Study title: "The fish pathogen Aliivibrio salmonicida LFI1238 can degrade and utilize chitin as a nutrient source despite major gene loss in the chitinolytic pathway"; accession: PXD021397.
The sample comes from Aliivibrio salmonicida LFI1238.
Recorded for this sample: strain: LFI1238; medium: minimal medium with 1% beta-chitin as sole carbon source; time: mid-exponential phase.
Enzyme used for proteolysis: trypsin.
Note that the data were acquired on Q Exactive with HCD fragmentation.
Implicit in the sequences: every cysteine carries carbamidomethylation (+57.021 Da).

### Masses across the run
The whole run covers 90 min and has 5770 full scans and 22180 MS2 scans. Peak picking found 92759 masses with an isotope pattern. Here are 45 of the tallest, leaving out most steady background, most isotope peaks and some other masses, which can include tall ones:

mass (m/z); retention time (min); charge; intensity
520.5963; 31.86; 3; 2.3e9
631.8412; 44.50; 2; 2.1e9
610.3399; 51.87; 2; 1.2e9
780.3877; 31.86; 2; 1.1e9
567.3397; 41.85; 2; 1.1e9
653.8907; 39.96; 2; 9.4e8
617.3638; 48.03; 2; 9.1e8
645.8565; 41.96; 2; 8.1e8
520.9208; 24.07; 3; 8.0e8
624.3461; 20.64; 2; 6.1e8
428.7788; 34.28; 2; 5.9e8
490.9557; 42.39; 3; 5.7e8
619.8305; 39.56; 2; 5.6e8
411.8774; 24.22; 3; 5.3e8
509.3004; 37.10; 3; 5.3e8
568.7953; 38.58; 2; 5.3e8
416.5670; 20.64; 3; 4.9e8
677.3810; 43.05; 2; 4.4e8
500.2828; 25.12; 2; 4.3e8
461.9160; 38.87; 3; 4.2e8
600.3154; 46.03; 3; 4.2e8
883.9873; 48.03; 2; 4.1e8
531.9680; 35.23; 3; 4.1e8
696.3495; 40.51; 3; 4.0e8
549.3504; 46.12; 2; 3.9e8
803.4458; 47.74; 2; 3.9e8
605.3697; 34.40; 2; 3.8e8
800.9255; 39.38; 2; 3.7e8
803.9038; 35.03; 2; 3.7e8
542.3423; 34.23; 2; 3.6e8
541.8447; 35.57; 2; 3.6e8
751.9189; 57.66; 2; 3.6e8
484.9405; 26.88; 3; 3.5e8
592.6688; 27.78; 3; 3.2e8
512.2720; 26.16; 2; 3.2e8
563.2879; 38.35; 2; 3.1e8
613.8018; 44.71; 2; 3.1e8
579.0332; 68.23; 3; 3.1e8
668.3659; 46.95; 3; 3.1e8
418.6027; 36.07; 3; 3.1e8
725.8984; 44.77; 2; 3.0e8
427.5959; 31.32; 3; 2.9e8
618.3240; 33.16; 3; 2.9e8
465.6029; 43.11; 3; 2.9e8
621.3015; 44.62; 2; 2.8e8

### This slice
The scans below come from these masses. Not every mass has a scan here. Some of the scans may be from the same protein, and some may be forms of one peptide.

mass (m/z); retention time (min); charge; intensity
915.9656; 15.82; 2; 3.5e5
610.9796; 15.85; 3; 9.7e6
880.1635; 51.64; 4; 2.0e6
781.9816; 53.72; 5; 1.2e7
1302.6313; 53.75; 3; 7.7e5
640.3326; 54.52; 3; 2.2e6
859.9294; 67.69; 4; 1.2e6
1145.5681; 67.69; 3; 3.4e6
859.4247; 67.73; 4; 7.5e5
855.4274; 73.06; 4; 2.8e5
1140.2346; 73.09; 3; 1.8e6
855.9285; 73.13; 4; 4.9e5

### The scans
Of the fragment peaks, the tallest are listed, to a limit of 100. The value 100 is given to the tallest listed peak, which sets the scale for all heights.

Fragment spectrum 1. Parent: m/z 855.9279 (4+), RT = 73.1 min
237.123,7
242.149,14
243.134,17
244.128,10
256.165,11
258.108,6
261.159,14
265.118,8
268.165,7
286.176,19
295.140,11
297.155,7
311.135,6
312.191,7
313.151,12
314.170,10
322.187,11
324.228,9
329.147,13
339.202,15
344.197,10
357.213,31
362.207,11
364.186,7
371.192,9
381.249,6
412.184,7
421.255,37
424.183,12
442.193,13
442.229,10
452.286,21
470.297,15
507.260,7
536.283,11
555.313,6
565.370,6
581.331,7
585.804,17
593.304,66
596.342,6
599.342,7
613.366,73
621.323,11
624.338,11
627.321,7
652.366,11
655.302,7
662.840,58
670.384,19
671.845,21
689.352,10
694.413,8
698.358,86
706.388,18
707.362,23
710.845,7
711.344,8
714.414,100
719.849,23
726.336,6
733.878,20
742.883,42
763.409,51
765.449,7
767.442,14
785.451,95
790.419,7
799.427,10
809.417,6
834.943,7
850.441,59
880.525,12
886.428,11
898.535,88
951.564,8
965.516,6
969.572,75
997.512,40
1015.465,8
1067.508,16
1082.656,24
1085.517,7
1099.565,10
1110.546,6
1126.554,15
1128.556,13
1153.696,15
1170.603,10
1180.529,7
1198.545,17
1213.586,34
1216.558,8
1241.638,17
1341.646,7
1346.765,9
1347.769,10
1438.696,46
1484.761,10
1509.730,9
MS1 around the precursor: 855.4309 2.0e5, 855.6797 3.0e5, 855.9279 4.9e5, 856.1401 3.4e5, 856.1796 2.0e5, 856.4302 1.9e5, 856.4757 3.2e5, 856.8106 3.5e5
ID: LFTYVSETGSMPILGAIEAPQSEFSGLGDVFR selected as M+2
Estimated probability: 99%
Could also be: none in contention
Annotated peaks: LGA internal (242.149), b2 (261.159), PQS-H2O internal (295.140), y5^2 (297.155), PQS internal (313.151), AIE internal (314.170), y2 (322.187), PIL internal (324.228), b3-H2O (344.197), b3 (362.207), TYV internal (364.186), GAIE internal (371.192), PILG internal (381.249), FTY internal (412.184), y3 (421.255), PQSE internal (442.193), PILGA internal (452.286), b4-H2O (507.260), y4 (536.283), PILGAI internal (565.370), y5 (593.304), a5 (596.342), b5 (624.338), y6 (706.388), y13-H2O^2 (710.845), y13-NH3^2 (711.344), y13^2 (719.849), y7 (763.409), y8 (850.441), y9 (997.512), b10-H2O (1067.508), b10 (1085.517), y10 (1126.554), b11-H2O (1198.545), y11 (1213.586), b11 (1216.558), y12 (1341.646), y13 (1438.696), y14 (1509.730)

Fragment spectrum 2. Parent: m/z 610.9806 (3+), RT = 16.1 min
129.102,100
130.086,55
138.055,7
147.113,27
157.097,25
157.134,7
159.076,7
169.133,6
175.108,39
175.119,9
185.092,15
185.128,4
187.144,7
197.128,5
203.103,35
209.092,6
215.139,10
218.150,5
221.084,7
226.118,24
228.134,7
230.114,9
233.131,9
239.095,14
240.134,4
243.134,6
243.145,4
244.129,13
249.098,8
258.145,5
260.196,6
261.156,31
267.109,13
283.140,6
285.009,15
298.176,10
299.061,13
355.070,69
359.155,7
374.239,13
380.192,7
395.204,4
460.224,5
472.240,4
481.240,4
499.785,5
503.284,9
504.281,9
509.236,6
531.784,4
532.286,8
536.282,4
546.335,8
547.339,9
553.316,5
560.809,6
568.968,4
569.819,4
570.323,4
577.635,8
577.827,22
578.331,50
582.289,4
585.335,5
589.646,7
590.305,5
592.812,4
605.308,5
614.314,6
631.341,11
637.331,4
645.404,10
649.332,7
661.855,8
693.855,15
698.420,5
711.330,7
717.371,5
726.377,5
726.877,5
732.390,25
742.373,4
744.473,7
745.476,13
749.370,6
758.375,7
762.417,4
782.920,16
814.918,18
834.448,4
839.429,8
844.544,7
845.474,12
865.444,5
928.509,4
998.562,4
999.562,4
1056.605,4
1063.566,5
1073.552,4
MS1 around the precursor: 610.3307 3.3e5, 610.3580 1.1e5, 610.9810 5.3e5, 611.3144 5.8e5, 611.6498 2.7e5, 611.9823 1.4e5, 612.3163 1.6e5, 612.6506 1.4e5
ID: TTLEHEKM(+15.99)ITQEINK
Estimated probability: 99%
Could also be: none in contention
Annotated peaks: y1-H2O (129.102), y1-NH3 (130.086), y1 (147.113), a2 (175.108), b2-H2O (185.092), b2 (203.103), y2-H2O (243.145), y2-NH3 (244.129), y2 (261.156), b3-H2O (298.176), TQE internal (359.155), y3 (374.239), LEH internal (380.192), HEK internal (395.204), ITQE internal (472.240), TLEH internal (481.240), y4 (503.284), LEHE internal (509.236), y9^2 (560.809), b5 (582.289), parent-CH4SO^3 (589.646), parent-NH3^3 (605.308), y5-NH3 (614.314), y5 (631.341), y11-CH4SO^2 (661.855), y11^2 (693.855), b6 (711.330), y12-CH4SO^2 (726.377), y12-CH4SO^2 13C (726.877), y6 (732.390), y12-H2O^2 (749.370), y12^2 (758.375), y13-CH4SO^2 (782.920), y13^2 (814.918), b7 (839.429), y7 (845.474), y14^2 (865.444), y8-CH4SO (928.509), y9-CH4SO (1056.605)

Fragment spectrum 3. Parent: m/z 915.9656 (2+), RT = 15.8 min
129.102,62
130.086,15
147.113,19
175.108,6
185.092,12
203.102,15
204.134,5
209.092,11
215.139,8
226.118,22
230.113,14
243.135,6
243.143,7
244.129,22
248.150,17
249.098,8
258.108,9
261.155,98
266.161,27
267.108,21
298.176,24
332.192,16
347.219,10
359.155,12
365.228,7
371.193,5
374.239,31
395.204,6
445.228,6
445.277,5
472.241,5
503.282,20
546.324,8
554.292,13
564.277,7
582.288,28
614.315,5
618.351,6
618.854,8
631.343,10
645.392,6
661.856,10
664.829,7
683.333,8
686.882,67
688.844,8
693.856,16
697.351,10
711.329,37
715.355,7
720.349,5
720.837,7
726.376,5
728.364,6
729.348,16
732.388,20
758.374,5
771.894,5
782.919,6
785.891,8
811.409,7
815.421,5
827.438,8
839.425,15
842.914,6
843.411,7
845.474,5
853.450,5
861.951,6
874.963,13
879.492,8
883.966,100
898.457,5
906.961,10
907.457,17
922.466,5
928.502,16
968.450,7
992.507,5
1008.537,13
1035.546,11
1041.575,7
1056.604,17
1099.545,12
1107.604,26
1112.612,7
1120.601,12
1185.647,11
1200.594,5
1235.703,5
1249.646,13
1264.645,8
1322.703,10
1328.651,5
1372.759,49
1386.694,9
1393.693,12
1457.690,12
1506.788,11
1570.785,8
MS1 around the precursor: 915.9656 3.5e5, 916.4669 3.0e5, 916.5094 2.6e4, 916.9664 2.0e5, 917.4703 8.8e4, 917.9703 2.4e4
Same neutral mass as scan 2, in a different charge state and at about the same time. The peaks in common include that scan's y2, y3, y4, y5, y6, y7, y11^2 and y12^2.
ID: TTLEHEKM(+15.99)ITQEINK
Estimated probability: 99%
Could also be: none in contention
Annotated peaks: y1-H2O (129.102), y1-NH3 (130.086), y1 (147.113), a2 (175.108), b2-H2O (185.092), b2 (203.102), TL internal (215.139), TQ internal (230.113), LE internal (243.135), y2-H2O (243.143), y2-NH3 (244.129), EH-H2O internal (249.098), QE internal (258.108), y2 (261.155), EH internal (267.108), b3-H2O (298.176), TQE internal (359.155), QEI internal (371.193), y3 (374.239), HEK internal (395.204), b4 (445.228), ITQE internal (472.241), y4 (503.282), a5 (554.292), b5-H2O (564.277), b5 (582.288), y5-NH3 (614.315), y5 (631.343), y11-CH4SO^2 (661.856), b11^2 (664.829), a6 (683.333), y11^2 (693.856), b6 (711.329), y6-NH3 (715.355), b12-H2O^2 (720.349), b12-NH3^2 (720.837), y12-CH4SO^2 (726.376), b12^2 (729.348), y6 (732.388), y12^2 (758.374), b13^2 (785.891), b7 (839.425), b14^2 (842.914), b14^2 13C (843.411), y7 (845.474), parent-CH4SO^2 (883.966), parent-H2O^2 (906.961), parent-NH3^2 (907.457), b8-CH4SO (922.466), b8-H2O (968.450), y8 (992.507), b9-CH4SO (1035.546), y9-CH4SO (1056.604), b9 (1099.545), y9 (1120.601), y10-CH4SO (1185.647), b10 (1200.594), y10 (1249.646), b11-CH4SO (1264.645), y11-CH4SO (1322.703), b11 (1328.651), y11 (1386.694), b12-CH4SO (1393.693), b12 (1457.690), b13-CH4SO (1506.788), b13 (1570.785)

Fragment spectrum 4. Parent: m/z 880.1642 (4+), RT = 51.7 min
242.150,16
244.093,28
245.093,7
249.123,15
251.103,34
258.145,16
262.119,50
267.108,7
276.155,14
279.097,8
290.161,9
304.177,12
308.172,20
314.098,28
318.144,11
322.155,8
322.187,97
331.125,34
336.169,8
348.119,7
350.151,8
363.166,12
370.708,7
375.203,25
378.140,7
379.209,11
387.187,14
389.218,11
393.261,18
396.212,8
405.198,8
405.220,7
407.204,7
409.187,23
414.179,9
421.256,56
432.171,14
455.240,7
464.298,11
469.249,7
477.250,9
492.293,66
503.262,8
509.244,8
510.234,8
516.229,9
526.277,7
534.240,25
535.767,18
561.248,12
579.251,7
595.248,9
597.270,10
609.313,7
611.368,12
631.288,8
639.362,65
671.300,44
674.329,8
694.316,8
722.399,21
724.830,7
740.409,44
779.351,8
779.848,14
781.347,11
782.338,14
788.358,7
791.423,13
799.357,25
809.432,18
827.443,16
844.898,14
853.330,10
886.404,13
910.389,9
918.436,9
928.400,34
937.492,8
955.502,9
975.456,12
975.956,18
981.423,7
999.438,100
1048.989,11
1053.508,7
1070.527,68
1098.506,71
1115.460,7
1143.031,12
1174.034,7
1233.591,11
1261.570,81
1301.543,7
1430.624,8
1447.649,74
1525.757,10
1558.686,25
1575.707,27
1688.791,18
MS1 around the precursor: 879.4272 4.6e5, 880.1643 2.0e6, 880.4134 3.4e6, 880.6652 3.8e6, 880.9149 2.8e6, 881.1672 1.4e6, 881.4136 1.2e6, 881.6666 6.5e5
ID: LAHVAFTSQDYSTFNFLQWYVAEQHEEEK
Estimated probability: 99%
Could also be: none in contention
Annotated peaks: LQ internal (242.150), QD internal (244.093), FT internal (249.123), YS internal (251.103), y2-H2O (258.145), FN internal (262.119), HE internal (267.108), y2 (276.155), DY internal (279.097), b3-H2O (304.177), AHV internal (308.172), WY-CO internal (322.155), b3 (322.187), SQD internal (331.125), WY internal (350.151), TFN internal (363.166), b7^2 (370.708), NFL internal (375.203), AHVA internal (379.209), y3-H2O (387.187), FLQ internal (389.218), a4 (393.261), y3 (405.198), b8-H2O^2 (405.220), FNF internal (409.187), b4 (421.256), TSQD internal (432.171), HVAF internal (455.240), a5 (464.298), b9-H2O^2 (469.249), b5 (492.293), NFLQ internal (503.262), TFNF internal (510.234), y4-H2O (516.229), y4 (534.240), b10^2 (535.767), a6 (611.368), y10^2 (631.288), b6 (639.362), y5 (671.300), b7-H2O (722.399), b7 (740.409), y12-H2O^2 (779.351), y12-NH3^2 (779.848), y6-H2O (781.347), y6-NH3 (782.338), y12^2 (788.358), y6 (799.357), b8-H2O (809.432), b8 (827.443), y13^2 (844.898), y7-H2O (910.389), y14^2 (918.436), y7 (928.400), b9-H2O (937.492), b9 (955.502), y15^2 (975.456), y15^2 13C (975.956), y8-H2O (981.423), y8 (999.438), y16^2 (1048.989), b10-NH3 (1053.508), b10 (1070.527), y9 (1098.506), y18^2 (1143.031), b11 (1233.591), y10 (1261.570), y11-NH3 (1430.624), y11 (1447.649), y12-NH3 (1558.686), y12 (1575.707), y13 (1688.791)

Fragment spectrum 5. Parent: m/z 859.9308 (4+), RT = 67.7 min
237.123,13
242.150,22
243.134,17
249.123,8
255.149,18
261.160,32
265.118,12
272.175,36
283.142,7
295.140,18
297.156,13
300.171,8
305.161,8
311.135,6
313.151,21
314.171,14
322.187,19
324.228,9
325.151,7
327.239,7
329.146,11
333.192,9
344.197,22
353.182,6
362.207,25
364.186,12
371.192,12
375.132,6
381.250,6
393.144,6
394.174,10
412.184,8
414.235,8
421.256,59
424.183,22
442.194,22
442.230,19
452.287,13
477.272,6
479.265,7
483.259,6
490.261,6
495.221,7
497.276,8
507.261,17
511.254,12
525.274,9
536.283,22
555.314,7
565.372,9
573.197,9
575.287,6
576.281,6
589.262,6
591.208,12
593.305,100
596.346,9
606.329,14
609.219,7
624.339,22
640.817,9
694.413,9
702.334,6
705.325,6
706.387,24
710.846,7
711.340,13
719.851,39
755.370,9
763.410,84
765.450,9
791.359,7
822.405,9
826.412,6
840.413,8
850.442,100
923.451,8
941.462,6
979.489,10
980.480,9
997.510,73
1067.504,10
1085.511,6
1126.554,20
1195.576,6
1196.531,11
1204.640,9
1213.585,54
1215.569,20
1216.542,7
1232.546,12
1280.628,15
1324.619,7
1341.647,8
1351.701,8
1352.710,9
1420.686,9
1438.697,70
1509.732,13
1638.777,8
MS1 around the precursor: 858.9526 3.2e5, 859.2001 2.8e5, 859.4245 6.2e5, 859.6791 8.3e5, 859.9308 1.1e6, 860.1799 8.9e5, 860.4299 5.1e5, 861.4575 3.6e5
ID: LFTYVSETGSM(+15.99)PILGAIEAPQSEFSGLGDVFR selected as M+2
Estimated probability: 99%
Could also be: none in contention
Annotated peaks: TY-CO internal (237.123), LGA internal (242.150), IE internal (243.134), FT internal (249.123), b2 (261.160), TY internal (265.118), PQS-H2O internal (295.140), y5^2 (297.156), y2-NH3 (305.161), PQS internal (313.151), AIE internal (314.171), y2 (322.187), PIL internal (324.228), b3-H2O (344.197), b3 (362.207), TYV internal (364.186), GAIE internal (371.192), PILG internal (381.250), TGSM(+15.99) internal (393.144), FTY-H2O internal (394.174), FTY internal (412.184), y3 (421.256), PQSE internal (442.194), PILGA internal (452.287), a4 (497.276), b4-H2O (507.261), FTYV internal (511.254), b4 (525.274), y4 (536.283), PILGAI internal (565.372), y5-NH3 (576.281), PQSEF internal (589.262), y5 (593.305), a5 (596.346), b5-H2O (606.329), b5 (624.339), y6 (706.387), y13-H2O^2 (710.846), y13-NH3^2 (711.340), y13^2 (719.851), y14^2 (755.370), y7 (763.410), b7-H2O (822.405), b7 (840.413), y8 (850.442), b8-H2O (923.451), b8 (941.462), b9-H2O (980.480), y9 (997.510), b10-H2O (1067.504), b10 (1085.511), y10 (1126.554), y11-H2O (1195.576), y11 (1213.585), b11 (1232.546), y12-NH3 (1324.619), y12 (1341.647), y13-H2O (1420.686), y13 (1438.697), y14 (1509.732), y15 (1638.777)

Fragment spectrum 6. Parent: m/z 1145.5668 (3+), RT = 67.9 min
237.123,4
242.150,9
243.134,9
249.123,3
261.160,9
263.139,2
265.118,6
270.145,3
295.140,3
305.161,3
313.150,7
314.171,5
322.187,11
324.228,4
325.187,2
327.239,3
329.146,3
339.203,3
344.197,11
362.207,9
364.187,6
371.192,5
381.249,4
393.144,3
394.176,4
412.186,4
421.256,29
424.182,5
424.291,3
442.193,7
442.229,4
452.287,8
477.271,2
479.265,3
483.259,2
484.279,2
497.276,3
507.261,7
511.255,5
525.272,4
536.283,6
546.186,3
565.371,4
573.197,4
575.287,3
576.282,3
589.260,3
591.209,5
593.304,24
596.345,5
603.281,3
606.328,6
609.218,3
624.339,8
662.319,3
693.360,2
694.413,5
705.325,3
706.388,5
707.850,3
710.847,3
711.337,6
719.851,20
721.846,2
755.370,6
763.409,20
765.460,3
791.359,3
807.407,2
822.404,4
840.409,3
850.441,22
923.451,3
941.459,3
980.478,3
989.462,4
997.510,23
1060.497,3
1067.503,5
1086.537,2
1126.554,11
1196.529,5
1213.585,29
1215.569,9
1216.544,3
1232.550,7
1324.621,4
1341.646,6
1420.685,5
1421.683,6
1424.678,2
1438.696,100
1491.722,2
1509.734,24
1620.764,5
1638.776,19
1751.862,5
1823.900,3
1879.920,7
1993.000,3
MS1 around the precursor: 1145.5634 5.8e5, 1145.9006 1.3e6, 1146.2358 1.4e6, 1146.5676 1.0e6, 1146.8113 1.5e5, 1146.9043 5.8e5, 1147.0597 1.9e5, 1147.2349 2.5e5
ID: LFTYVSETGSM(+15.99)PILGAIEAPQSEFSGLGDVFR
Estimated probability: 99%
Could also be: none in contention
Annotated peaks: TY-CO internal (237.123), LGA internal (242.150), IE internal (243.134), FT internal (249.123), b2 (261.160), YV internal (263.139), TY internal (265.118), PQS-H2O internal (295.140), y2-NH3 (305.161), PQS internal (313.150), AIE internal (314.171), y2 (322.187), PIL internal (324.228), b3-H2O (344.197), b3 (362.207), TYV internal (364.187), GAIE internal (371.192), PILG internal (381.249), TGSM(+15.99) internal (393.144), FTY-H2O internal (394.176), FTY internal (412.186), y3 (421.256), PQSE internal (442.193), PILGA internal (452.287), a4 (497.276), b4-H2O (507.261), FTYV internal (511.255), b4 (525.272), y4 (536.283), PILGAI internal (565.371), y5-NH3 (576.282), PQSEF internal (589.260), y5 (593.304), a5 (596.345), b5-H2O (606.328), b5 (624.339), y12-H2O^2 (662.319), b6-H2O (693.360), y6 (706.388), y13-H2O^2 (710.847), y13-NH3^2 (711.337), y13^2 (719.851), y14^2 (755.370), y7 (763.409), b7-H2O (822.404), b7 (840.409), y8 (850.441), b8-H2O (923.451), b8 (941.459), b9-H2O (980.478), y9 (997.510), b10-H2O (1067.503), y10 (1126.554), y11 (1213.585), b11 (1232.550), y12-NH3 (1324.621), y12 (1341.646), y13-H2O (1420.685), y13-H2O 13C (1421.683), b13-H2O (1424.678), y13 (1438.696), y14-H2O (1491.722), y14 (1509.734), y15-H2O (1620.764), y15 (1638.776), y16 (1751.862), y18 (1879.920), y19 (1993.000)

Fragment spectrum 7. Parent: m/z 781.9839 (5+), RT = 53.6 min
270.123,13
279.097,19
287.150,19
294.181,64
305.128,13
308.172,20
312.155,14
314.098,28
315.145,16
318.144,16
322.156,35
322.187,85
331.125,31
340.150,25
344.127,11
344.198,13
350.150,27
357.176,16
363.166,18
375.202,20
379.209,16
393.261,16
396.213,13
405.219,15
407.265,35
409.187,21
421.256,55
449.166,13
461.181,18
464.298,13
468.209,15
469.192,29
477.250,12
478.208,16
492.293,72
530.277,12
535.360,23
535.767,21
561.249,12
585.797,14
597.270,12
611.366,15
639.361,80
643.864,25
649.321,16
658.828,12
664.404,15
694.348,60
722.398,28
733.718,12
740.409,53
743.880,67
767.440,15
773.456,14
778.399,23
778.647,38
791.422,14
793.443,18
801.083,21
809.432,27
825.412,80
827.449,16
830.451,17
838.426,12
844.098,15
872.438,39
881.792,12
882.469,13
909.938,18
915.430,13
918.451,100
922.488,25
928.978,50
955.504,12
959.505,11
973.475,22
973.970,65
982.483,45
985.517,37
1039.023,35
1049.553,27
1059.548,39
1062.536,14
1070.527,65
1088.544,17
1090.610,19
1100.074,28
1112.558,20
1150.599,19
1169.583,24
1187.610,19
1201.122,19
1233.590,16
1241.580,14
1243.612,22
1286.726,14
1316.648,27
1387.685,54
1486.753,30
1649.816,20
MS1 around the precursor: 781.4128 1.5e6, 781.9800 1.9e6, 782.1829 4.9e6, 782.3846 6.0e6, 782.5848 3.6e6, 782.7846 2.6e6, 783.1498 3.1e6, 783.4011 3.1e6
Relative to scan 4, the neutral mass is about 388.26 Da heavier. Recurring here: that scan's b5, b6, b7, b8, b9, b10, b10^2 and b11. Shifted by that mass: scan 4's y2 to 664.404 (y5 here), y3 to 793.443 (y6 here), y4 to 922.488 (y7 here), y5 to 1059.548 (y8 here), y6 to 1187.610 (y9 here).
ID: LAHVAFTSQDYSTFNFLQWYVAEQHEEEKLFK
Estimated probability: 99%
Could also be: none in contention
Annotated peaks: DY internal (279.097), QW-CO internal (287.150), y2 (294.181), AHV internal (308.172), QW internal (315.145), WY-CO internal (322.156), b3 (322.187), SQD internal (331.125), WY internal (350.150), TFN internal (363.166), NFL internal (375.202), AHVA internal (379.209), a4 (393.261), b8-H2O^2 (405.219), y3 (407.265), FNF internal (409.187), b4 (421.256), a5 (464.298), QWY internal (478.208), b5 (492.293), y8^2 (530.277), y4 (535.360), b10^2 (535.767), y9-NH3^2 (585.797), a6 (611.366), b6 (639.361), y10^2 (658.828), y5 (664.404), y11^2 (694.348), b7-H2O (722.398), b7 (740.409), y12^2 (743.880), y6 (793.443), b8-H2O (809.432), y13^2 (825.412), b8 (827.449), y14-NH3^2 (909.938), b16^2 (915.430), y14^2 (918.451), y7 (922.488), b9 (955.504), y15-H2O^2 (973.475), y15-NH3^2 (973.970), y15^2 (982.483), y16^2 (1039.023), y8 (1059.548), b10 (1070.527), y17^2 (1112.558), y18^2 (1169.583), y9 (1187.610), b11 (1233.590), y10 (1316.648), y11 (1387.685), y12 (1486.753), y13 (1649.816)

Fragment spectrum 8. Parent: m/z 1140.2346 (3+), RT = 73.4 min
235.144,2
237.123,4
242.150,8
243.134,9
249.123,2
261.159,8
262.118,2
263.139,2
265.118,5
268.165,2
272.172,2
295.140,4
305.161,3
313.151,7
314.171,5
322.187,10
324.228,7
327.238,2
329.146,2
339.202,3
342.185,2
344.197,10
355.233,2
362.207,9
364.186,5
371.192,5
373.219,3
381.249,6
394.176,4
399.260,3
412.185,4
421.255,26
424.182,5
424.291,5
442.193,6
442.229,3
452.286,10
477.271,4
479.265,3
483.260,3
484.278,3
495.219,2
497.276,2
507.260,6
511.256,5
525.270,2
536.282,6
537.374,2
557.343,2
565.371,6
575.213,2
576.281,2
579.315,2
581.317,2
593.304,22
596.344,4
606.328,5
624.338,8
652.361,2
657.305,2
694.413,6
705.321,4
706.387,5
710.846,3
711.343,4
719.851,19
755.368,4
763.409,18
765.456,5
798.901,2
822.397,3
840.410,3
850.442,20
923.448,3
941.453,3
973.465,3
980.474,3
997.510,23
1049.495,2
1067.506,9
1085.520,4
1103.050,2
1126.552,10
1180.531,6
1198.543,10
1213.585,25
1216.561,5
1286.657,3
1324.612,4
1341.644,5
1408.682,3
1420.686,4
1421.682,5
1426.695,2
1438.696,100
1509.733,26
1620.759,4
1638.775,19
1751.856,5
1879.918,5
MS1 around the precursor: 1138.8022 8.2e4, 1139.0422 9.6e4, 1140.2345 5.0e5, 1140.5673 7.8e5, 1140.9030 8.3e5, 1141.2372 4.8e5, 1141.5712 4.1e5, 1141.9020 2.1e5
Relative to scan 6, this peptide measures about 16.00 Da lighter. The peaks in common include scan 6's y12, y13, y13^2, y14, y14^2, y15, y16 and y18. Shifted by that mass: scan 6's b11 to 1216.561.
ID: LFTYVSETGSMPILGAIEAPQSEFSGLGDVFR
Estimated probability: 99%
Could also be: none in contention
Annotated peaks: YV-CO internal (235.144), TY-CO internal (237.123), LGA internal (242.150), IE internal (243.134), FT internal (249.123), b2 (261.159), YV internal (263.139), TY internal (265.118), PQS-H2O internal (295.140), y2-NH3 (305.161), PQS internal (313.151), AIE internal (314.171), y2 (322.187), PIL internal (324.228), MPI internal (342.185), b3-H2O (344.197), ILGA internal (355.233), b3 (362.207), TYV internal (364.186), GAIE internal (371.192), PILG internal (381.249), FTY-H2O internal (394.176), FTY internal (412.185), y3 (421.255), PQSE internal (442.193), PILGA internal (452.286), a4 (497.276), b4-H2O (507.260), FTYV internal (511.256), b4 (525.270), y4 (536.282), PILGAI internal (565.371), y5-NH3 (576.281), y5 (593.304), a5 (596.344), b5-H2O (606.328), b5 (624.338), y6 (706.387), y13-H2O^2 (710.846), y13-NH3^2 (711.343), y13^2 (719.851), y14^2 (755.368), y7 (763.409), b7-H2O (822.397), b7 (840.410), y8 (850.442), b8-H2O (923.448), b8 (941.453), b9-H2O (980.474), y9 (997.510), b10-H2O (1067.506), b10 (1085.520), y10 (1126.552), b11-H2O (1198.543), y11 (1213.585), b11 (1216.561), y12-NH3 (1324.612), y12 (1341.644), b13-H2O (1408.682), y13-H2O (1420.686), y13-H2O 13C (1421.682), b13 (1426.695), y13 (1438.696), y14 (1509.733), y15-H2O (1620.759), y15 (1638.775), y16 (1751.856), y18 (1879.918)

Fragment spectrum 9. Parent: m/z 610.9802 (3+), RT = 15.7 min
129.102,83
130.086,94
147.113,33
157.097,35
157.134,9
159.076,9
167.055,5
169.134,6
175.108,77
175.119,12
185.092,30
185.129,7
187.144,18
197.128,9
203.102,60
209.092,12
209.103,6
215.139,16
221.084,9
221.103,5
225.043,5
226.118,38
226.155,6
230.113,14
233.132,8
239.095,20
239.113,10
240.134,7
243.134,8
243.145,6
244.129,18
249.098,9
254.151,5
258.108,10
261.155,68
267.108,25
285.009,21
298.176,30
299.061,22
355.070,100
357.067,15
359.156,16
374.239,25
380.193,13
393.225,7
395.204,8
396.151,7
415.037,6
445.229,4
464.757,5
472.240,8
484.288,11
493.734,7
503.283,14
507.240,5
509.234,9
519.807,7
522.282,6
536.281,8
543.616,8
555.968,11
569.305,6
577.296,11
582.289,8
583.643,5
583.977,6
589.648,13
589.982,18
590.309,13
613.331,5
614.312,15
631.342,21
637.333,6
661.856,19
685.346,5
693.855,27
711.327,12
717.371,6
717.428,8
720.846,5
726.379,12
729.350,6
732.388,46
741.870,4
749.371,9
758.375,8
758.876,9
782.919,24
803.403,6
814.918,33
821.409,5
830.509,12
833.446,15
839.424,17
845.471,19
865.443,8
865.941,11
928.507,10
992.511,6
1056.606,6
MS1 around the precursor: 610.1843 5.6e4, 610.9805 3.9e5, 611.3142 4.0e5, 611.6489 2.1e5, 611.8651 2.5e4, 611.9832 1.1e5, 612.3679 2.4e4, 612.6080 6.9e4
The same precursor as scan 2 and at about the same time. The peaks in common include that scan's y4, y5, y6, y7, y11^2, y12^2, y13^2 and y14^2.
ID: TTLEHEKM(+15.99)ITQEINK
Estimated probability: 99%
Could also be: none in contention
Annotated peaks: y1-H2O (129.102), y1-NH3 (130.086), y1 (147.113), a2 (175.108), b2-H2O (185.092), TL-CO internal (187.144), TL-H2O internal (197.128), b2 (203.102), TL internal (215.139), TQ internal (230.113), EH-CO internal (239.113), LE internal (243.134), y2-H2O (243.145), y2-NH3 (244.129), EH-H2O internal (249.098), QE internal (258.108), y2 (261.155), EH internal (267.108), b3-H2O (298.176), TQE internal (359.156), y3 (374.239), LEH internal (380.193), HEK internal (395.204), EHE internal (396.151), b4 (445.229), ITQE internal (472.240), b8^2 (493.734), y4 (503.283), LEHE internal (509.234), y13^3 (543.616), y14^3 (577.296), b5 (582.289), parent-CH4SO^3 (589.648), parent-CH4SO^3 13C (589.982), y5-H2O (613.331), y5-NH3 (614.312), y5 (631.342), y11-CH4SO^2 (661.856), y11-NH3^2 (685.346), y11^2 (693.855), b6 (711.327), y12-CH4SO^2 (726.379), b12^2 (729.350), y6 (732.388), y12-H2O^2 (749.371), y12^2 (758.375), y12^2 13C (758.876), y13-CH4SO^2 (782.919), y13^2 (814.918), b7-H2O (821.409), y14-CH4SO^2 (833.446), b7 (839.424), y7 (845.471), y14^2 (865.443), y14^2 13C (865.941), y8-CH4SO (928.507), y8 (992.511), y9-CH4SO (1056.606)

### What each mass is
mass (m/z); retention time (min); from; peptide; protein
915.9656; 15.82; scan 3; TTLEHEKM(+15.99)ITQEINK; ftnA
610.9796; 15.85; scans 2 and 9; TTLEHEKM(+15.99)ITQEINK; ftnA
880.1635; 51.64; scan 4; LAHVAFTSQDYSTFNFLQWYVAEQHEEEK; ftnA
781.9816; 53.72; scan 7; LAHVAFTSQDYSTFNFLQWYVAEQHEEEKLFK; ftnA
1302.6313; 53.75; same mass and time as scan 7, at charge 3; LAHVAFTSQDYSTFNFLQWYVAEQHEEEKLFK; ftnA
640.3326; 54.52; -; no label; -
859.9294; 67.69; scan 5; LFTYVSETGSM(+15.99)PILGAIEAPQSEFSGLGDVFR selected as M+2; ftnA
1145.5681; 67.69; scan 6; LFTYVSETGSM(+15.99)PILGAIEAPQSEFSGLGDVFR; ftnA
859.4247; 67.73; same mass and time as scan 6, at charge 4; LFTYVSETGSM(+15.99)PILGAIEAPQSEFSGLGDVFR; ftnA
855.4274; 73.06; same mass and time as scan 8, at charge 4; LFTYVSETGSMPILGAIEAPQSEFSGLGDVFR; ftnA
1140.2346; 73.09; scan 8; LFTYVSETGSMPILGAIEAPQSEFSGLGDVFR; ftnA
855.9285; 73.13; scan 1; LFTYVSETGSMPILGAIEAPQSEFSGLGDVFR selected as M+2; ftnA

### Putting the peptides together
- Scans 1, 2, 3, 4, 5, 6, 7, 8 and 9: 4 peptides of Ferritin (ftnA, B6EGR6). These scans cover residues 57-135 of its 175 residues.